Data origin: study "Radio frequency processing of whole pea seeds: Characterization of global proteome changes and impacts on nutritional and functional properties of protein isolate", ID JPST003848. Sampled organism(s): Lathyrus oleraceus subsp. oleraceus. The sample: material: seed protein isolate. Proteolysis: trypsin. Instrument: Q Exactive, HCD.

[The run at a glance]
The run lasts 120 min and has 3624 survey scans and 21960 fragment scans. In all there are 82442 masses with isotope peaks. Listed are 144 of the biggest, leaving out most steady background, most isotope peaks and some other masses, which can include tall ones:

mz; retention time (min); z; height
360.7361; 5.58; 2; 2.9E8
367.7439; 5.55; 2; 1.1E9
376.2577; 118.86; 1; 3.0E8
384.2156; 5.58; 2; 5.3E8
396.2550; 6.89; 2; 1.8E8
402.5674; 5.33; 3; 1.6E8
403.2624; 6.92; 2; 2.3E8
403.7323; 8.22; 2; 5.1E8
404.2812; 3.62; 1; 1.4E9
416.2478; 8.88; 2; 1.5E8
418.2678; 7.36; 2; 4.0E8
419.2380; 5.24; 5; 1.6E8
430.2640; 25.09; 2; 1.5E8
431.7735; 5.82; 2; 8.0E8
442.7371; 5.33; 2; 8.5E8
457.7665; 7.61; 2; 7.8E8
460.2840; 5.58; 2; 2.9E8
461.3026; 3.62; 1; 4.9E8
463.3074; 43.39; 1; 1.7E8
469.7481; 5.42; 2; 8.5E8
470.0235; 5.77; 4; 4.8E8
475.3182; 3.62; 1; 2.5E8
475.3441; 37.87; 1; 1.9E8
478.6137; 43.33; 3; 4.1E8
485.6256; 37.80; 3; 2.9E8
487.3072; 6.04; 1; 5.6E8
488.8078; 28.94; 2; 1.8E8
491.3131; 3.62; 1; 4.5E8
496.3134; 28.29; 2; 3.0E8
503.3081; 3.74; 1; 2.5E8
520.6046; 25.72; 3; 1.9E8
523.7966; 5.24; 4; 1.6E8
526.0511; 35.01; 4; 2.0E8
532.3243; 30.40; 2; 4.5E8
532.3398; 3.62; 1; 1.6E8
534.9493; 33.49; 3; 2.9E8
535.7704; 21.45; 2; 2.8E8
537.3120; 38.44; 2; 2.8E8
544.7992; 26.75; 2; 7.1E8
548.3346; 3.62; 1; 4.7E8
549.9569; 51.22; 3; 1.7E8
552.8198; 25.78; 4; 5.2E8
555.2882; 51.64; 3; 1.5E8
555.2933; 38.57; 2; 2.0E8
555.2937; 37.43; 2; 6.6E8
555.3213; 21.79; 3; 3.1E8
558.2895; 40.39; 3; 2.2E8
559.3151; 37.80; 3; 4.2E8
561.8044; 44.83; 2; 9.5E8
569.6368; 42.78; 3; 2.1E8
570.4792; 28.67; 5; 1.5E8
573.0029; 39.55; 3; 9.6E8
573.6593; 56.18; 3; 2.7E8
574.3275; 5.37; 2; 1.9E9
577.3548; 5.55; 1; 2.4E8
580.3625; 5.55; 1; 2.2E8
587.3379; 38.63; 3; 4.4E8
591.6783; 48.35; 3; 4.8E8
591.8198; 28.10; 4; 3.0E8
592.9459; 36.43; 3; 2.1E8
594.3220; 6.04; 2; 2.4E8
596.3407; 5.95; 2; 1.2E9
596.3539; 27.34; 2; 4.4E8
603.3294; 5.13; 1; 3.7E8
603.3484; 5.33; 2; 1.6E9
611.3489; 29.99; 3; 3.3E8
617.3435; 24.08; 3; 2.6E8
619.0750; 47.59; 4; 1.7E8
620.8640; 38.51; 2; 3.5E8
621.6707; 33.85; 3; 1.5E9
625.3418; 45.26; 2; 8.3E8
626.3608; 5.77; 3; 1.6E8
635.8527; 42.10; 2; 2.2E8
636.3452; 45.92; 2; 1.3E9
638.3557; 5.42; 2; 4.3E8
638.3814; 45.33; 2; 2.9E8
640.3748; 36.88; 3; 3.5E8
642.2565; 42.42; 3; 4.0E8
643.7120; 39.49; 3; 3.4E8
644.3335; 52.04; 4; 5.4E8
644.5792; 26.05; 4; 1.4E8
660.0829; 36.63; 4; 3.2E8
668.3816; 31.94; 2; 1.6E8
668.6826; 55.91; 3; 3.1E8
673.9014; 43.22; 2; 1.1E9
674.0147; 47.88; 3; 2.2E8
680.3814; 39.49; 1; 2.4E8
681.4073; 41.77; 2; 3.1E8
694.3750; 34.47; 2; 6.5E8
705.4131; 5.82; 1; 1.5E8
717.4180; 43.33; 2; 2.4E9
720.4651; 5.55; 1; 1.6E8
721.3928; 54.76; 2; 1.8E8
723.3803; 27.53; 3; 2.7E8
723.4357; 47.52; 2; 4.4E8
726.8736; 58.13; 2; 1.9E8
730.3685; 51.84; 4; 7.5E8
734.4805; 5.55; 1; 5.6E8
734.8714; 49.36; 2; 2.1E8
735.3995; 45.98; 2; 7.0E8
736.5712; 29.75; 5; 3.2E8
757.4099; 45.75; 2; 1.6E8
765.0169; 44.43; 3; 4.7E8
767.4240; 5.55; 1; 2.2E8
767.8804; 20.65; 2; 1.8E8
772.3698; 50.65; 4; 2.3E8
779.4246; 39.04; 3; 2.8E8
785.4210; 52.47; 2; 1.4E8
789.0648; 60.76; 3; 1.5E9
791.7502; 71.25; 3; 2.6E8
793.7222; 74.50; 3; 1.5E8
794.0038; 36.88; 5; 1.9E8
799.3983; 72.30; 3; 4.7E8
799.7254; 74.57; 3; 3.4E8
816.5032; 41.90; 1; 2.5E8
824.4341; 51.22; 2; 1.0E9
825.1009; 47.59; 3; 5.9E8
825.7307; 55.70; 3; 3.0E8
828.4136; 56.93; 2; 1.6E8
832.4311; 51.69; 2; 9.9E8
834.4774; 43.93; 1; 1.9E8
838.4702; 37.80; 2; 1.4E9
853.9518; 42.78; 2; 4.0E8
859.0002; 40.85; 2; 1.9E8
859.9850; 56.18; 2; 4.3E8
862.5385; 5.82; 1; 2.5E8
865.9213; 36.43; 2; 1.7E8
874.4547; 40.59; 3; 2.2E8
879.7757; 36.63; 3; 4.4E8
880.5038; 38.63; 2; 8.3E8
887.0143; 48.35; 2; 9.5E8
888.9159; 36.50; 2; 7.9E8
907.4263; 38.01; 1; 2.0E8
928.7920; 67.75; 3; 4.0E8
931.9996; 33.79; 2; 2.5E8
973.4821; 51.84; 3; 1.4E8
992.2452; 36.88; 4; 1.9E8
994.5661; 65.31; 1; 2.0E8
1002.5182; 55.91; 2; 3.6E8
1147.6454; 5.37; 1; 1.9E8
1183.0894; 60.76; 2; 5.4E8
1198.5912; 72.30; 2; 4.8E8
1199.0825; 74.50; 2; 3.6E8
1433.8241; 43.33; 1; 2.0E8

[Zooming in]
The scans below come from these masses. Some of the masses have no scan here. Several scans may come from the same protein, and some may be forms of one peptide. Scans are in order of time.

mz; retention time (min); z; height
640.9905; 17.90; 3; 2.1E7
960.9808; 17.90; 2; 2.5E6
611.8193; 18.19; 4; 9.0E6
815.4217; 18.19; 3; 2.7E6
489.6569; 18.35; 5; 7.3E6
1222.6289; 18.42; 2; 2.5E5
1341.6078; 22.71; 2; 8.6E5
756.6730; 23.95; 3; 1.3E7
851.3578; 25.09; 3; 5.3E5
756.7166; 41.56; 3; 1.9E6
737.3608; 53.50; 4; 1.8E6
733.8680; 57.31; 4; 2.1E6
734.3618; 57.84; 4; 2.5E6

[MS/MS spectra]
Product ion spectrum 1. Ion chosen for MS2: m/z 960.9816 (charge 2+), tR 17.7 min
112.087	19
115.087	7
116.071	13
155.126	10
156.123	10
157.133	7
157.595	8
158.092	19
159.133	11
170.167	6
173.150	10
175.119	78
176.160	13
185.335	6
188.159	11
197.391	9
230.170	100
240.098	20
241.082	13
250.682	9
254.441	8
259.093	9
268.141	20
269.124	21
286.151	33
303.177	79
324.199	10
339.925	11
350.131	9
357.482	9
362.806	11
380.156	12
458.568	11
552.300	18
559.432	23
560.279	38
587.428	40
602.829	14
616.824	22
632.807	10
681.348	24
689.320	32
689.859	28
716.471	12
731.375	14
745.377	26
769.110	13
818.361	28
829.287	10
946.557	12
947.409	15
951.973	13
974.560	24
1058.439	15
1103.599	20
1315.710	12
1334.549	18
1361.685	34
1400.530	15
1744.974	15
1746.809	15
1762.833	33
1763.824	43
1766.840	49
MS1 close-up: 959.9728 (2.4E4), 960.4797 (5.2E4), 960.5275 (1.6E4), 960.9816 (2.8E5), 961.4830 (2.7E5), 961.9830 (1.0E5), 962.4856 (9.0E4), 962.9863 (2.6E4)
Annotated peaks:
y1 +R 175.119
y2 +Q 303.177
y4 +QE 560.279
y5 +E 689.320
y6 +E 818.361
y7 +E 947.409
y10 +EEE 1334.549
b1 +[TMT6plex]-K[TMT6plex] 587.428
b2 +E 716.471
b4 +EE 974.560
b5 +E 1103.599
b5++ 552.300
b6++ +E 616.824
b7 +E 1361.685
b7++ 681.348
b8++ +Q 745.377
y1-NH3 158.092
y2-NH3 286.151
y8-H2O 1058.439
a1 559.432
a4 946.557
parent-H2O++ 951.973
internal-EE-H2O 241.082
internal-EE 259.093
immonium R-NH3 112.087
whole tag 230.170
Top candidate: [TMT6plex]-K[TMT6plex]EEEEEEQEQR (99%)
Source protein: Cupin type-1 domain-containing protein (KIW84_063801, A0A9D4W9W0)

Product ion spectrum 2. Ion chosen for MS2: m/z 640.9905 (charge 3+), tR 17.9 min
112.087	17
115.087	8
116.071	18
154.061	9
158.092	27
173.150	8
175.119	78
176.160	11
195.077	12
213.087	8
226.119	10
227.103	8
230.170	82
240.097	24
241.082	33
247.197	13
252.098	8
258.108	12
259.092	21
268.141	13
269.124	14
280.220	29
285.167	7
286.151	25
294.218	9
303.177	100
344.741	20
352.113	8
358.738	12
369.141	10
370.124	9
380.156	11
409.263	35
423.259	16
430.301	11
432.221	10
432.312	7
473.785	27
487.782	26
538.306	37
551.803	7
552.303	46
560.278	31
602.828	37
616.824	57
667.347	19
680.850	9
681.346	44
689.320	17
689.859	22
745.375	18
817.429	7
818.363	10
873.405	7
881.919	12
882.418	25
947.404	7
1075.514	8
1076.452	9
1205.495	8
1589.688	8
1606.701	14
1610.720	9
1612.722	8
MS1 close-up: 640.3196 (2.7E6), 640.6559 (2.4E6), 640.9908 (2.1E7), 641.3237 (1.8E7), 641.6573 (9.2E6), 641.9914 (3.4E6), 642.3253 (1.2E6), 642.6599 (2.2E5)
The same neutral mass as scan 1, at another charge and at about the same time. Shared peaks include that scan's b7++, b8++, y1, y2, y4, y5, y6 and y7.
Annotated peaks:
y1 +R 175.119
y2 +Q 303.177
y3 +E 432.221
y4 +Q 560.278
y5 +E 689.320
y6 +E 818.363
y7 +E 947.404
y8 +E 1076.452
y9 +E 1205.495
b1++ +[TMT6plex]-K[TMT6plex] 294.218
b2++ +E 358.738
b3++ +E 423.259
b4++ +E 487.782
b5++ +E 552.303
b6++ +E 616.824
b7++ +E 681.346
b8++ +Q 745.375
y1-NH3 158.092
y2-H2O 285.167
y2-NH3 286.151
internal-EQ-H2O 240.097
internal-EE-H2O 241.082
internal-EQ 258.108
internal-EE 259.092
immonium R-NH3 112.087
whole tag 230.170
Top candidate: [TMT6plex]-K[TMT6plex]EEEEEEQEQR (99%)
Source protein: Cupin type-1 domain-containing protein (KIW84_063801, A0A9D4W9W0)

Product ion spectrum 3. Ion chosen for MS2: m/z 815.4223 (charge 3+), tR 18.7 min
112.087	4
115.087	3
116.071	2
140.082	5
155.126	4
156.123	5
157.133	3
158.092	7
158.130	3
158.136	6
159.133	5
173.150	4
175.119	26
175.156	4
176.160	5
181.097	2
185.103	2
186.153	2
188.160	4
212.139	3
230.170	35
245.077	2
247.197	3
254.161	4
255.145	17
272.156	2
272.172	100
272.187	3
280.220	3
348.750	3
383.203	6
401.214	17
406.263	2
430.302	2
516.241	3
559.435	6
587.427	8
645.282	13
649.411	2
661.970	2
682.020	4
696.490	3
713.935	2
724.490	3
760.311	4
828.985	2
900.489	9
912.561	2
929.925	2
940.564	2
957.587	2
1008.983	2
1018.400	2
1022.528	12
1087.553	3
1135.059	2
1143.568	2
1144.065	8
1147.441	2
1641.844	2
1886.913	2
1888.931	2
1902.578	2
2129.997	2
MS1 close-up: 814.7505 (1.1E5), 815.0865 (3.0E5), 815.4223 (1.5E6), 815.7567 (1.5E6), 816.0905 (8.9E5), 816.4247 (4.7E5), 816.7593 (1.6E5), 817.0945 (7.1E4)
Annotated peaks:
y1 +R 175.119
y2 +P 272.172
y3 +E 401.214
y4 +D 516.241
y5 +E 645.282
y6 +D 760.311
y8 +EE 1018.400
y9 +E 1147.441
b1 +[TMT6plex]-K[TMT6plex] 587.427
b2 +H 724.490
b3++ +S 406.263
b4 +E 940.564
b5++ +K[TMT6plex] 649.411
b6++ +E 713.935
b9++ +EED 900.489
b11++ +ED 1022.528
y1-NH3 158.092
y2-H2O 254.161
y2-NH3 255.145
y3-H2O 383.203
a1 559.435
a2 696.490
a4 912.561
internal-ED 245.077
immonium R-NH3 112.087
whole tag 230.170
Top candidate: [TMT6plex]-K[TMT6plex]HSEK[TMT6plex]EEEDEDEPR (99%)
Source protein: Cupin type-1 domain-containing protein (KIW84_063801, A0A9D4W9W0)

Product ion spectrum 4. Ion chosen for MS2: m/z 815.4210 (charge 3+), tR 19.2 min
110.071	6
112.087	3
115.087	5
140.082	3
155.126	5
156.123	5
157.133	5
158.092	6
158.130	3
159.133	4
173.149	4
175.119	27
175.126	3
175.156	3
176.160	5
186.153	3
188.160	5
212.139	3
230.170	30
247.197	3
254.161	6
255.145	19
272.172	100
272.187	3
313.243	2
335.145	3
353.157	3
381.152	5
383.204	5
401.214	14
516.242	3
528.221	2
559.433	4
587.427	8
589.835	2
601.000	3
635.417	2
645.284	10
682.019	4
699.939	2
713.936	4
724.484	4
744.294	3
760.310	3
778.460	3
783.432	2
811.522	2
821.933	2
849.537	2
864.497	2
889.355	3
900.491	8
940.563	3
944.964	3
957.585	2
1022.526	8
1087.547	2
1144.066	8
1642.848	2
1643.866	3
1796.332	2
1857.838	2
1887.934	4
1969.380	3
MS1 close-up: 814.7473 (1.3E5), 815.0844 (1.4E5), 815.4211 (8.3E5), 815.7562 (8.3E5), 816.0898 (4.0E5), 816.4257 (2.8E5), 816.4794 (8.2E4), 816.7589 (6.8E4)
Same precursor as scan 3. Recurring here: that scan's b9++, b11++, y1, y2, y3, y4, y5 and y6.
Annotated peaks:
y1 +R 175.119
y2 +P 272.172
y3 +E 401.214
y4 +D 516.242
y5 +E 645.284
y6 +D 760.310
y7 +E 889.355
y13 1857.838
b1 +[TMT6plex]-K[TMT6plex] 587.427
b2 +H 724.484
b3 +S 811.522
b4 +E 940.563
b6++ +K[TMT6plex]E 713.936
b7++ +E 778.460
b9++ +ED 900.491
b11++ +ED 1022.526
y1-NH3 158.092
y2-H2O 254.161
y2-NH3 255.145
y3-H2O 383.204
a1 559.433
immonium H 110.071
immonium R-NH3 112.087
whole tag 230.170
Top candidate: [TMT6plex]-K[TMT6plex]HSEK[TMT6plex]EEEDEDEPR (99%)
Source protein: Cupin type-1 domain-containing protein (KIW84_063801, A0A9D4W9W0)

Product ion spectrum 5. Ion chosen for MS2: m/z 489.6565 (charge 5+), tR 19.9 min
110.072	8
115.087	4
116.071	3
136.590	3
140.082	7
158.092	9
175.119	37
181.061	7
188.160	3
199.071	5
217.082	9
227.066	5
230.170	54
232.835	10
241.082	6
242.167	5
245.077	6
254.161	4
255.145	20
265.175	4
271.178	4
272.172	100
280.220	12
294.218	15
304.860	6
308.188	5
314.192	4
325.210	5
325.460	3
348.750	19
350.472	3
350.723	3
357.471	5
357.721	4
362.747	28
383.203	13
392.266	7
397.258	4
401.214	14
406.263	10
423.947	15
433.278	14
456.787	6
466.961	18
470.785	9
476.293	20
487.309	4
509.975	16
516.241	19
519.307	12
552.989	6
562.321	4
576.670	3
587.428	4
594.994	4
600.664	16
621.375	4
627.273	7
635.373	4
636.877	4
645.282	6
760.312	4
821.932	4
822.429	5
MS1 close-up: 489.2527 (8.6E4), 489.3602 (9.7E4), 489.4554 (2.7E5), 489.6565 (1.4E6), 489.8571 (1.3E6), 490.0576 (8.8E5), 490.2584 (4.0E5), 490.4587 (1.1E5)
Same neutral mass as scan 3, in a different charge state. Recurring here: scan 3's b1, b3++, y1, y2, y3, y4, y5 and y6.
Annotated peaks:
y1 +R 175.119
y2 +P 272.172
y2++ 136.590
y3 +E 401.214
y4 +D 516.241
y5 +E 645.282
y6 +D 760.312
b1 +[TMT6plex]-K[TMT6plex] 587.428
b1++ 294.218
b2++ +H 362.747
b2+++ 242.167
b3++ +S 406.263
b3+++ 271.178
b4++ +E 470.785
b4+++ 314.192
b5+++ +K[TMT6plex] 433.278
b6+++ +E 476.293
b7+++ +E 519.307
b8+++ +E 562.321
b9+++ +D 600.664
y1-NH3 158.092
y2-H2O 254.161
y2-NH3 255.145
y3-H2O 383.203
y5-H2O 627.273
b3-H2O++ 397.258
internal-SE-H2O 199.071
internal-SE 217.082
internal-ED-H2O 227.066
internal-ED 245.077
internal-EK[TMT6plex] 487.309
immonium H 110.072
whole tag 230.170
Top candidate: [TMT6plex]-K[TMT6plex]HSEK[TMT6plex]EEEDEDEPR (99%)
Source protein: Cupin type-1 domain-containing protein (KIW84_063801, A0A9D4W9W0)

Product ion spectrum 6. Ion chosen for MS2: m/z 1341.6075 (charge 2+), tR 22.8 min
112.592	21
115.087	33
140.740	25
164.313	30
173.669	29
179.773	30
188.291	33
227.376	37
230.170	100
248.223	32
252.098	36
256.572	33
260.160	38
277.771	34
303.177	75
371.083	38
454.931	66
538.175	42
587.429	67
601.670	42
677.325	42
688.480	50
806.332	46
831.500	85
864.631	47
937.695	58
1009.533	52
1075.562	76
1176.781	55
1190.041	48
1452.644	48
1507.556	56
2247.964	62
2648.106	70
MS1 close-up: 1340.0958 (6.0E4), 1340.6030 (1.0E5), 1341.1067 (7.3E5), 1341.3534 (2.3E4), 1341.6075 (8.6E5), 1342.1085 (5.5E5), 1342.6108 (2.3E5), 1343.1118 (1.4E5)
Annotated peaks:
y2 +QR 303.177
b1 +[TMT6plex]-K[TMT6plex] 587.429
b3 +ED 831.500
b5 +ED 1075.562
b15++ 1190.041
a2 688.480
whole tag 230.170
Top candidate: [TMT6plex]-K[TMT6plex]EDEDEDEEEEEEREQR via the M+1 peak (60%)
Source protein: Cupin type-1 domain-containing protein (KIW84_063801, A0A9D4W9W0), if the peptide is right

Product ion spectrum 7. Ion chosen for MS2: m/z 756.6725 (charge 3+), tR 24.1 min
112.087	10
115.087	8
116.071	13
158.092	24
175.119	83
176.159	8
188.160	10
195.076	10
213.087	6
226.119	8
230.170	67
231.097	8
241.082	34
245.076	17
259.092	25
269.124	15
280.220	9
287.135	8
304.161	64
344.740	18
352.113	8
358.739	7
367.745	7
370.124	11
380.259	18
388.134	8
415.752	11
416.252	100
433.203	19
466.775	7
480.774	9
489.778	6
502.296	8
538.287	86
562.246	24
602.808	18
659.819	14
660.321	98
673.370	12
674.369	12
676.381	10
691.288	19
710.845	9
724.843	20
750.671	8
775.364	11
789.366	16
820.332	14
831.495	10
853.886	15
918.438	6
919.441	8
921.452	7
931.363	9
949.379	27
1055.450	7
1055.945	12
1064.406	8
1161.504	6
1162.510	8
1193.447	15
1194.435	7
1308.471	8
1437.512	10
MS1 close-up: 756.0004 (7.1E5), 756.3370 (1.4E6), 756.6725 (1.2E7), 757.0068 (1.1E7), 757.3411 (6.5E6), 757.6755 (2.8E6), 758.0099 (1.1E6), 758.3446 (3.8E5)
Annotated peaks:
y1 +R 175.119
y2 +E 304.161
y3 +E 433.203
y4 +E 562.246
y5 +E 691.288
y6 +E 820.332
y7 +E 949.379
y8 +D 1064.406
y9 +E 1193.447
y10 +D 1308.471
y11 +E 1437.512
b2++ +[TMT6plex]-K[TMT6plex]E 358.739
b3 +D 831.495
b3++ 416.252
b4++ +E 480.774
b5++ +D 538.287
b6++ +E 602.808
b7++ +D 660.321
b8++ +E 724.843
b9++ +E 789.366
b10++ +E 853.886
y1-NH3 158.092
y2-NH3 287.135
y7-H2O 931.363
parent-H2O+++ 750.671
internal-EE-CO 231.097
internal-EE-H2O 241.082
internal-ED 245.076
internal-EE 259.092
internal-EEE-H2O 370.124
internal-EEE 388.134
immonium R-NH3 112.087
whole tag 230.170
Top candidate: [TMT6plex]-K[TMT6plex]EDEDEDEEEEEER (99%)
Source protein: Cupin type-1 domain-containing protein (KIW84_063801, A0A9D4W9W0)

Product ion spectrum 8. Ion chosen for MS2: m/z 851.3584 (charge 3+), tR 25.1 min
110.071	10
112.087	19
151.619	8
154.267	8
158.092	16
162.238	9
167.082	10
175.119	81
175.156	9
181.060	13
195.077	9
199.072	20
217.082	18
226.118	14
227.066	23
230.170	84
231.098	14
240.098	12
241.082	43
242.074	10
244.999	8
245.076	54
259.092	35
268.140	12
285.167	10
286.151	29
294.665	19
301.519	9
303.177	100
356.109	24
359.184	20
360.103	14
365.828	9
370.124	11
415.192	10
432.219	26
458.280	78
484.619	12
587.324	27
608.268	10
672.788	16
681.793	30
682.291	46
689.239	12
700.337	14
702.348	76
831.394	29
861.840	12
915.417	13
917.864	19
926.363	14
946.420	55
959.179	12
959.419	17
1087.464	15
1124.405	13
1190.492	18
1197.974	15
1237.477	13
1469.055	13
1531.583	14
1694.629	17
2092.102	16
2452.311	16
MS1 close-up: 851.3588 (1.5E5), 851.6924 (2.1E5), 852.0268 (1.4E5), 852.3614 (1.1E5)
Annotated peaks:
y1 +R 175.119
y2 +Q 303.177
y3 +E 432.219
y4++ +R 294.665
y5++ +E 359.184
y10++ 681.793
b1 +[TMT6plex]-K[Succinyl] 458.280
b2 +E 587.324
b3 +D 702.348
b4 +E 831.394
b5 +D 946.420
b7 +ED 1190.492
y1-NH3 158.092
y2-H2O 285.167
y2-NH3 286.151
y3-NH3 415.192
y5-NH3 700.337
y8-NH3 1087.464
y9-H2O++ 608.268
y10-H2O++ 672.788
internal-ED-CO 217.082
internal-ED-H2O 227.066
internal-EE-CO 231.098
internal-EE-H2O 241.082
internal-ED 245.076
internal-EE 259.092
internal-DED 360.103
immonium R-NH3 112.087
whole tag 230.170
y10++ isotope 682.291
Top candidate: [TMT6plex]-K[Succinyl]EDEDEDEEEEEEREQR (90%)
Source protein: Cupin type-1 domain-containing protein (KIW84_063801, A0A9D4W9W0)

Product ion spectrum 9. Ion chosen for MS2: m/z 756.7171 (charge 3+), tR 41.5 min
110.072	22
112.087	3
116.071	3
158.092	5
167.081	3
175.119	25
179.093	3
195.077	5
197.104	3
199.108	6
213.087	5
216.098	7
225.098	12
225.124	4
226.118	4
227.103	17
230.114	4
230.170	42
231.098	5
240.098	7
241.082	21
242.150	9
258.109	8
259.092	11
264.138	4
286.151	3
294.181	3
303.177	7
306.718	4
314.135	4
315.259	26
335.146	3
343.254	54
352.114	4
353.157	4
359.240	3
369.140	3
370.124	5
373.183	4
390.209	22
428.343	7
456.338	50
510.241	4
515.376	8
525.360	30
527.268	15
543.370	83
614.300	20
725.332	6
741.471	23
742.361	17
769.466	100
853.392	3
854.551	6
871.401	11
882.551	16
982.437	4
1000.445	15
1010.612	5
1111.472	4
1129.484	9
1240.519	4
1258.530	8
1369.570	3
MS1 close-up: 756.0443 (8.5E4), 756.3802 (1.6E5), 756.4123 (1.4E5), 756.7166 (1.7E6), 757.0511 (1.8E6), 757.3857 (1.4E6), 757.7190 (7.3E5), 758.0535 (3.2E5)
Annotated peaks:
y1 +R 175.119
y2 +Q 303.177
y3 +S 390.209
y4 +H 527.268
y4++ 264.138
y5 +S 614.300
y6 +Q 742.361
y7 +E 871.401
y8 +E 1000.445
y9 +E 1129.484
y10 +E 1258.530
b1 +[TMT6plex]-I 343.254
b2 +I 456.338
b3 +S 543.370
b5 +PE 769.466
b6 +L 882.551
b7 +Q 1010.612
y1-NH3 158.092
y2-NH3 286.151
y3-NH3 373.183
y4-NH3 510.241
y6-NH3 725.332
y7-H2O 853.392
y8-H2O 982.437
y9-H2O 1111.472
y10-H2O 1240.519
y11-NH3 1369.570
b3-H2O 525.360
a1 315.259
a2 428.343
a3 515.376
a5 741.471
a6 854.551
internal-SH-CO 197.104
internal-PE-CO 199.108
internal-QS 216.098
internal-SH 225.098
internal-PE 227.103
internal-QE-CO 230.114
internal-EE-CO 231.098
internal-QE-H2O 240.098
internal-EE-H2O 241.082
internal-LQ 242.150
internal-QE 258.109
internal-EE 259.092
internal-SPE 314.135
internal-QSH-H2O 335.146
internal-QSH 353.157
immonium H 110.072
immonium R-NH3 112.087
whole tag 230.170
Top candidate: [TMT6plex]-IISPELQEEEEQSHSQR (99%)
Source protein: Cupin type-1 domain-containing protein (KIW84_063801, A0A9D4W9W0)

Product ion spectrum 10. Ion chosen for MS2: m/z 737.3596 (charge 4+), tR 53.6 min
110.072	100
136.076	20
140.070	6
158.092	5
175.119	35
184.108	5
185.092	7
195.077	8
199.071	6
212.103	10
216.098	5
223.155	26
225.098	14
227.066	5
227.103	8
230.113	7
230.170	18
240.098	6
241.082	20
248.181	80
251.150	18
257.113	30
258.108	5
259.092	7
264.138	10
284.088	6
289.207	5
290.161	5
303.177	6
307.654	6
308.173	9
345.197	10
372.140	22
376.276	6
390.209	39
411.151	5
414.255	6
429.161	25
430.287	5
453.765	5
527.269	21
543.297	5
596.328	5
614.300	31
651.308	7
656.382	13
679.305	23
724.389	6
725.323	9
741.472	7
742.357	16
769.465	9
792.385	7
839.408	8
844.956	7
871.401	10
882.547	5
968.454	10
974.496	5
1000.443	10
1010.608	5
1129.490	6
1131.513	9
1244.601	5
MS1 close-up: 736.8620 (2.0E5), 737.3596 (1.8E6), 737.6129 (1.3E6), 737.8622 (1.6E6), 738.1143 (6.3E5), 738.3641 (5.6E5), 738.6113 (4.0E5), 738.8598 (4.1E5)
Compared with scan 9, this peptide measures about 678.28 Da heavier. Recurring here: scan 9's y3, y4, y4++, y5, y6, y7, y8 and y9.
Annotated peaks:
y1 +R 175.119
y2 +Q 303.177
y3 +S 390.209
y4 +H 527.269
y4++ 264.138
y5 +S 614.300
y5++ 307.654
y6 +Q 742.357
y7 +E 871.401
y8 +E 1000.443
y9 +E 1129.490
b11++ 724.389
b13++ +LQ 844.956
y1-NH3 158.092
a2 430.287
internal-GLH 308.173
immonium H 110.072
whole tag 230.170
Top candidate: [TMT6plex]-VEDGLHIIS[Formyl]PELQEEEEQSHSQR (75%)
Source protein: Cupin type-1 domain-containing protein (KIW84_063801, A0A9D4W9W0), if the peptide is right

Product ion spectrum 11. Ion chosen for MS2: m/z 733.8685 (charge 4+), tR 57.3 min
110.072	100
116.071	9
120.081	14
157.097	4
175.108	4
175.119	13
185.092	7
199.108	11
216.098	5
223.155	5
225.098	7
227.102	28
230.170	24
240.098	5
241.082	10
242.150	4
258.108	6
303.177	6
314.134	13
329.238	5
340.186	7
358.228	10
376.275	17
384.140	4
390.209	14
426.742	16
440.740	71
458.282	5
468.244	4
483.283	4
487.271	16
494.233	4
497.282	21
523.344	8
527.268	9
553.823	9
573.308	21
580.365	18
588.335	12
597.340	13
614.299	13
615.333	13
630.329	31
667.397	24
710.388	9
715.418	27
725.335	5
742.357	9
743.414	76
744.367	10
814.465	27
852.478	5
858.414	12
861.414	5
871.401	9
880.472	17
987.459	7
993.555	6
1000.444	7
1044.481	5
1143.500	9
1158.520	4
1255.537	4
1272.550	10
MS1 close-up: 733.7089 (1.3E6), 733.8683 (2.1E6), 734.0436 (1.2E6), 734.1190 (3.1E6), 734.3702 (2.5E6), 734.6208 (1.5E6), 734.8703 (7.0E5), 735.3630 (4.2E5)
Relative to scan 9, the neutral mass is about 664.32 Da heavier. Recurring here: that scan's y1, y2, y3, y4, y5, y6, y7 and y8.
Annotated peaks:
y1 +R 175.119
y2 +Q 303.177
y3 +S 390.209
y4 +H 527.268
y5 +S 614.299
y6 +Q 742.357
y7 +E 871.401
y8 +E 1000.444
y9 +E[Methyl] 1143.500
y10 +E 1272.550
b1 +[TMT6plex]-V 329.238
b2 +E 458.282
b3 +D 573.308
b4 +G 630.329
b5 +L 743.414
b6 +H 880.472
b6++ 440.740
b7 +I 993.555
b7++ 497.282
b8++ +I 553.823
b9++ +S 597.340
b11++ +PE 710.388
y6-NH3 725.335
b9-H2O++ 588.335
a5 715.418
a6 852.478
internal-SP-CO 157.097
internal-SP 185.092
internal-PE-CO 199.108
internal-QS 216.098
internal-SH 225.098
internal-PE 227.102
internal-QE-H2O 240.098
internal-LQ 242.150
internal-QE 258.108
internal-SPE 314.134
internal-PEL 340.186
internal-PELQ 468.244
immonium H 110.072
whole tag 230.170
Top candidate: [TMT6plex]-VEDGLHIISPELQEE[Methyl]EEQSHSQR (80%)
Source protein: Cupin type-1 domain-containing protein (KIW84_063801, A0A9D4W9W0), if the peptide is right

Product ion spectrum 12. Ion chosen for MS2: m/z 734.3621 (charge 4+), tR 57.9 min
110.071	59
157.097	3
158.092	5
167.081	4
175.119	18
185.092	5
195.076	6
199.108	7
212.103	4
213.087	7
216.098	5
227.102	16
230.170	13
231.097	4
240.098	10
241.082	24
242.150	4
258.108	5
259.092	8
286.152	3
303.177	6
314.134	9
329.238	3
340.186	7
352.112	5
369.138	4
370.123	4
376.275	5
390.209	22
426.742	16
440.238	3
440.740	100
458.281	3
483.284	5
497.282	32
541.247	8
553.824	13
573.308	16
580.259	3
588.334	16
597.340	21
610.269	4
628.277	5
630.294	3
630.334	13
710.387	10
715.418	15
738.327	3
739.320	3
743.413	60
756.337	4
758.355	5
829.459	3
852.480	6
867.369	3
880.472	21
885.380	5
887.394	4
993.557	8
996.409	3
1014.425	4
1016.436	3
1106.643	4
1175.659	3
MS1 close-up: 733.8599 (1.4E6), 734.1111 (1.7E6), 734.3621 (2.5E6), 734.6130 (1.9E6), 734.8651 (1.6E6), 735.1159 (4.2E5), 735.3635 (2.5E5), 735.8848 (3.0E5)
Compared with scan 9, the neutral mass is about 666.29 Da heavier. Recurring here: that scan's y1, y2 and y3.
Annotated peaks:
y1 +R 175.119
y2 +Q 303.177
y3 +S 390.209
y5 +SH[Oxidation] 630.294
y6 +Q 758.355
y7 +E 887.394
y8 +E 1016.436
y15+++ 610.269
b1 +[TMT6plex]-V 329.238
b2 +E 458.281
b3 +D 573.308
b4 +G 630.334
b5 +L 743.413
b6 +H 880.472
b6++ 440.740
b7 +I 993.557
b7++ 497.282
b8 +I 1106.643
b8++ 553.824
b9++ +S 597.340
b11++ +PE 710.387
y1-NH3 158.092
y2-NH3 286.152
b9-H2O 1175.659
b9-H2O++ 588.334
a5 715.418
a6 852.480
internal-SP-CO 157.097
internal-SP-H2O 167.081
internal-SP 185.092
internal-PE-CO 199.108
internal-QS 216.098
internal-PE 227.102
internal-EE-CO 231.097
internal-QE-H2O 240.098
internal-EE-H2O 241.082
internal-LQ 242.150
internal-QE 258.108
internal-EE 259.092
internal-SPE 314.134
internal-PEL 340.186
immonium H 110.071
whole tag 230.170
Top candidate: [TMT6plex]-VEDGLHIISPELQEEEEQSH[Oxidation]SQR (75%)
Source protein: Cupin type-1 domain-containing protein (KIW84_063801, A0A9D4W9W0), if the peptide is right

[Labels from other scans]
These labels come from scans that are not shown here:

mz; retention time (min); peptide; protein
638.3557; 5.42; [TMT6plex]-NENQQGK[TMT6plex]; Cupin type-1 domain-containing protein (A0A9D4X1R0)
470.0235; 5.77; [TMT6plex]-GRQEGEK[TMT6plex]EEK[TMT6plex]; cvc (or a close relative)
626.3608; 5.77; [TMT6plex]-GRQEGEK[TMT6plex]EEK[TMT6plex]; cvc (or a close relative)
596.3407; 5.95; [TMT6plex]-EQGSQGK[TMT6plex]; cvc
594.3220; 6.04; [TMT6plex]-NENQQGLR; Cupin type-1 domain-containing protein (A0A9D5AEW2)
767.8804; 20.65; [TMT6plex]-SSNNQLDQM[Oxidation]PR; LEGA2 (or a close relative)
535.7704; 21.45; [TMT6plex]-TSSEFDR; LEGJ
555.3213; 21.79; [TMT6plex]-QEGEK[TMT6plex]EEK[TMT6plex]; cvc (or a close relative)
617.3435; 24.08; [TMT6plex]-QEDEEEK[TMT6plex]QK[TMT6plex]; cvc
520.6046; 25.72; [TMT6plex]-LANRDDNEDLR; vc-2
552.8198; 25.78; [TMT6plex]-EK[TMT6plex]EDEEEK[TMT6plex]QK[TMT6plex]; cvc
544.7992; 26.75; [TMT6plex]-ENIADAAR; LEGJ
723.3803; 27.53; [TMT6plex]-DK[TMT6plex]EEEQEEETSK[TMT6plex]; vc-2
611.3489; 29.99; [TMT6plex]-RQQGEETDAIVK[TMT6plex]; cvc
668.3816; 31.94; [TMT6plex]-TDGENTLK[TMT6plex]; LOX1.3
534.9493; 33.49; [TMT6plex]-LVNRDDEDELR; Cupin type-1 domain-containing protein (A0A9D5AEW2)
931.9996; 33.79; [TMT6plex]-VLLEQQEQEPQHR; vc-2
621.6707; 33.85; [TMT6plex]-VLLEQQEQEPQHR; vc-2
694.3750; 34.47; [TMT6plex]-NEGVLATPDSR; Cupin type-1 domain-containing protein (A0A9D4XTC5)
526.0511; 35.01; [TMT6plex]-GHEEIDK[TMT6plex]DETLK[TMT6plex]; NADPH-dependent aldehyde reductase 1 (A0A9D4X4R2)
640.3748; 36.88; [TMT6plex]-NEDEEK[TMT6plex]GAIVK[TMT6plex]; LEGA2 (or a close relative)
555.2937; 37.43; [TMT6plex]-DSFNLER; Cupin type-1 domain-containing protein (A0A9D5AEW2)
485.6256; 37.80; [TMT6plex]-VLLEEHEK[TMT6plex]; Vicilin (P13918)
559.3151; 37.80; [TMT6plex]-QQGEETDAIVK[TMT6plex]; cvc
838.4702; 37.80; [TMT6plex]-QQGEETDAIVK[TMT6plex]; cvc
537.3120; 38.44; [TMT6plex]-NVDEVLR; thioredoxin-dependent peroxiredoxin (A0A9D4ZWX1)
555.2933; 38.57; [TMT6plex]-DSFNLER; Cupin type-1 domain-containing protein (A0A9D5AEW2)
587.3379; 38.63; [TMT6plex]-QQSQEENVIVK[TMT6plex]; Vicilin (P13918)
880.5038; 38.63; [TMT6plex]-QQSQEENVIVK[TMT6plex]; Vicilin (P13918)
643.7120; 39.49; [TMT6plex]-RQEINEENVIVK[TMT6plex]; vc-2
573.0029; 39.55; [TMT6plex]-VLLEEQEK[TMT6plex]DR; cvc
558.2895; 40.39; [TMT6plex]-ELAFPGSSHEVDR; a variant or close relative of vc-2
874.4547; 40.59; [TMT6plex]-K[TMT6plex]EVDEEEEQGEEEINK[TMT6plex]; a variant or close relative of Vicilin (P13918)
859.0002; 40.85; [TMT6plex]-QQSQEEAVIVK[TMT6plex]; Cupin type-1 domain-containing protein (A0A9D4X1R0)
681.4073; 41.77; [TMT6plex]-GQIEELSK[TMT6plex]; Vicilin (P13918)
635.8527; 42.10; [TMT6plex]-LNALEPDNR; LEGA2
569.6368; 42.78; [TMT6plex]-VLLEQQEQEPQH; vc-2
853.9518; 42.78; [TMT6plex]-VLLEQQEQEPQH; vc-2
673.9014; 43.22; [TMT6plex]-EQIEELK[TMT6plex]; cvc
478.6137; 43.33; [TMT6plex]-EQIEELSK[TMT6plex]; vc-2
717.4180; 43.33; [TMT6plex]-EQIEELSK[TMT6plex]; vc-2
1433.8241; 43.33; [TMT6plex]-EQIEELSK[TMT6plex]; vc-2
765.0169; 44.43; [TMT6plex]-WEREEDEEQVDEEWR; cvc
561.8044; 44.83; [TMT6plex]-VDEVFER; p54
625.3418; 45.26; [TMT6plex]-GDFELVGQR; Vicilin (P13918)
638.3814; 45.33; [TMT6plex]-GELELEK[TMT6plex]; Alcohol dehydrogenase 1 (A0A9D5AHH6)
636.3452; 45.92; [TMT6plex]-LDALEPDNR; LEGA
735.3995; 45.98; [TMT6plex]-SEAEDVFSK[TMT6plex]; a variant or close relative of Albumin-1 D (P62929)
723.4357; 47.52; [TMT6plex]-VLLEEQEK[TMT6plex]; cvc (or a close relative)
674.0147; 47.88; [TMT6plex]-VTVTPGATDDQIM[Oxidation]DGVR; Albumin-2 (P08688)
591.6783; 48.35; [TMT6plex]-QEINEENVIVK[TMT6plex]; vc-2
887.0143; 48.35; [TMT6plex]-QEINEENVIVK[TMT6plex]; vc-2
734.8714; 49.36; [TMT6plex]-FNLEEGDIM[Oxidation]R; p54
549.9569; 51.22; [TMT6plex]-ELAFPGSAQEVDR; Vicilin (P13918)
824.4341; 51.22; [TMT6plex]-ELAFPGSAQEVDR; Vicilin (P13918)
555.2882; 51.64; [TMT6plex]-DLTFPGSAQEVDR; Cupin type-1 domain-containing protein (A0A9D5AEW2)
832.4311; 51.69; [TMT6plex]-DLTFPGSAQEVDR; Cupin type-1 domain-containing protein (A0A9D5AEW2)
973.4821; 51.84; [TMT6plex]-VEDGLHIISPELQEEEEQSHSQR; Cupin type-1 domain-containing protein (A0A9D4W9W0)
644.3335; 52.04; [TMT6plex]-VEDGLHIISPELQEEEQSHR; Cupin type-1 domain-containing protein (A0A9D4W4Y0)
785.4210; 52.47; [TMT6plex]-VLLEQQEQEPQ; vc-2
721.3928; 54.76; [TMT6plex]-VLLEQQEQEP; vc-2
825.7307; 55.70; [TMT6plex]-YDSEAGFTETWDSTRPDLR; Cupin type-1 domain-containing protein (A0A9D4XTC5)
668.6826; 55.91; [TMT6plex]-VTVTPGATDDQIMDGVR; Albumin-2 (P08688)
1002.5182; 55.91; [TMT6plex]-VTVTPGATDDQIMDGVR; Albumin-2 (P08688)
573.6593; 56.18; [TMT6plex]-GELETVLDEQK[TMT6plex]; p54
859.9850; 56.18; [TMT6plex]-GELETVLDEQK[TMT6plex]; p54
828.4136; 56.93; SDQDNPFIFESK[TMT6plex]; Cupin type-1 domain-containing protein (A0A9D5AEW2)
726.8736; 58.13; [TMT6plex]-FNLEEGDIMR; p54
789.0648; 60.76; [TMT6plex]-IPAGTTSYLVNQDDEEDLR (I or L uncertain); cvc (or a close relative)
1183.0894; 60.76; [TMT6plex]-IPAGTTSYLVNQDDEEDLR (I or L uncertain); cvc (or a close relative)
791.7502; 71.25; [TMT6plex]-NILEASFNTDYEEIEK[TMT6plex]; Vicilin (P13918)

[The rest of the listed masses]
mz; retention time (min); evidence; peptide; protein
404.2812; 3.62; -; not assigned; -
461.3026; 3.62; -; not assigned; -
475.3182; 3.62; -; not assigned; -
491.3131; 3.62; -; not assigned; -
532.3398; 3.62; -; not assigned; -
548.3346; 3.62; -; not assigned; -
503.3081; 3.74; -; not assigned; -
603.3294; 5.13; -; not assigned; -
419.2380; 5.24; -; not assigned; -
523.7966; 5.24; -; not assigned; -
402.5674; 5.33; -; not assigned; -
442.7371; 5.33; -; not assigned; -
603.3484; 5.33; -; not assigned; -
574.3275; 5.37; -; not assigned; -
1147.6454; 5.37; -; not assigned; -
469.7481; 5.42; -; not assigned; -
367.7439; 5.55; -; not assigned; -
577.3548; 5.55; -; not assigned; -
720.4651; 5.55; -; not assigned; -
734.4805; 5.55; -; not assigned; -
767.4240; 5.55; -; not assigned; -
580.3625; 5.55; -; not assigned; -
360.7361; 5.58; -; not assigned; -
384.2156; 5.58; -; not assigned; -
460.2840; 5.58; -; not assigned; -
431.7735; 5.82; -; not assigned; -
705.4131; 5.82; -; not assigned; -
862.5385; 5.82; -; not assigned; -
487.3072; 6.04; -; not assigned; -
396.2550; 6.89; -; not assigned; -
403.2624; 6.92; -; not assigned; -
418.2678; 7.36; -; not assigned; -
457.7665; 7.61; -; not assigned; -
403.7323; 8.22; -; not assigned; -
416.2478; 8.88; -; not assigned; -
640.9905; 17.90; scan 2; [TMT6plex]-K[TMT6plex]EEEEEEQEQR; Cupin type-1 domain-containing protein (A0A9D4W9W0)
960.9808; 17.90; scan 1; [TMT6plex]-K[TMT6plex]EEEEEEQEQR; Cupin type-1 domain-containing protein (A0A9D4W9W0)
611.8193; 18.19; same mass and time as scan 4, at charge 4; [TMT6plex]-K[TMT6plex]HSEK[TMT6plex]EEEDEDEPR; Cupin type-1 domain-containing protein (A0A9D4W9W0)
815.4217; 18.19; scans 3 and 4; [TMT6plex]-K[TMT6plex]HSEK[TMT6plex]EEEDEDEPR; Cupin type-1 domain-containing protein (A0A9D4W9W0)
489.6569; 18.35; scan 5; [TMT6plex]-K[TMT6plex]HSEK[TMT6plex]EEEDEDEPR; Cupin type-1 domain-containing protein (A0A9D4W9W0)
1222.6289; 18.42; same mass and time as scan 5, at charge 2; [TMT6plex]-K[TMT6plex]HSEK[TMT6plex]EEEDEDEPR; Cupin type-1 domain-containing protein (A0A9D4W9W0)
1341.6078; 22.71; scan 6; [TMT6plex]-K[TMT6plex]EDEDEDEEEEEEREQR via the M+1 peak (uncertain); Cupin type-1 domain-containing protein (A0A9D4W9W0), if the peptide is right
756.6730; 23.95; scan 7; [TMT6plex]-K[TMT6plex]EDEDEDEEEEEER; Cupin type-1 domain-containing protein (A0A9D4W9W0)
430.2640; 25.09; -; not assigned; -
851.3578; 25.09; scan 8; [TMT6plex]-K[Succinyl]EDEDEDEEEEEEREQR; Cupin type-1 domain-containing protein (A0A9D4W9W0)
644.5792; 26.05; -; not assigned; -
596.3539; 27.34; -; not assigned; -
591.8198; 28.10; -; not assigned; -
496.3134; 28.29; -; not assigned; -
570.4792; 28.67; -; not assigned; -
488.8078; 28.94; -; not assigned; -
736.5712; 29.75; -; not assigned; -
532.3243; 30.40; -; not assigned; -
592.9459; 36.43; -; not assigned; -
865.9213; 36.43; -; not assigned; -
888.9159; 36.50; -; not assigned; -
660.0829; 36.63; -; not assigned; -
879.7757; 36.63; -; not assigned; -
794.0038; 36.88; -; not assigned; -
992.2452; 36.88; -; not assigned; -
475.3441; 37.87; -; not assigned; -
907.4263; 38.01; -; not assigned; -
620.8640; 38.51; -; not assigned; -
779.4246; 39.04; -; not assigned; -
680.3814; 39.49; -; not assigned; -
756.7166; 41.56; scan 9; [TMT6plex]-IISPELQEEEEQSHSQR; Cupin type-1 domain-containing protein (A0A9D4W9W0)
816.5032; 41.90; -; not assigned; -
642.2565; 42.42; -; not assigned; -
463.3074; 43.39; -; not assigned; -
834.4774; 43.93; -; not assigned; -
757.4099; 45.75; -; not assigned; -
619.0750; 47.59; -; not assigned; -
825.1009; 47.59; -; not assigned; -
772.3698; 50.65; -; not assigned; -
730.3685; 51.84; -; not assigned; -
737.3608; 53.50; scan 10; [TMT6plex]-VEDGLHIIS[Formyl]PELQEEEEQSHSQR (uncertain); Cupin type-1 domain-containing protein (A0A9D4W9W0), if the peptide is right
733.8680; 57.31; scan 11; [TMT6plex]-VEDGLHIISPELQEE[Methyl]EEQSHSQR (uncertain); Cupin type-1 domain-containing protein (A0A9D4W9W0), if the peptide is right
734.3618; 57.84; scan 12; [TMT6plex]-VEDGLHIISPELQEEEEQSH[Oxidation]SQR (uncertain); Cupin type-1 domain-containing protein (A0A9D4W9W0), if the peptide is right
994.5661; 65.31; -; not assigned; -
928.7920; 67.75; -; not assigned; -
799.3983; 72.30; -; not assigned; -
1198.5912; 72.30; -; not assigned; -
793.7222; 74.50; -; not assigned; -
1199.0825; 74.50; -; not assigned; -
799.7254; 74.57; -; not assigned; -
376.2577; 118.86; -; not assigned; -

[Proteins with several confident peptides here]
- Scans 1, 2, 3, 4, 5, 7, 8 and 9: 5 peptides of Cupin type-1 domain-containing protein (KIW84_063801, A0A9D4W9W0). These scans cover residues 274-301, 308-324 and 327-340 of its 566 residues. Scans 6, 10, 11 and 12 may belong here too.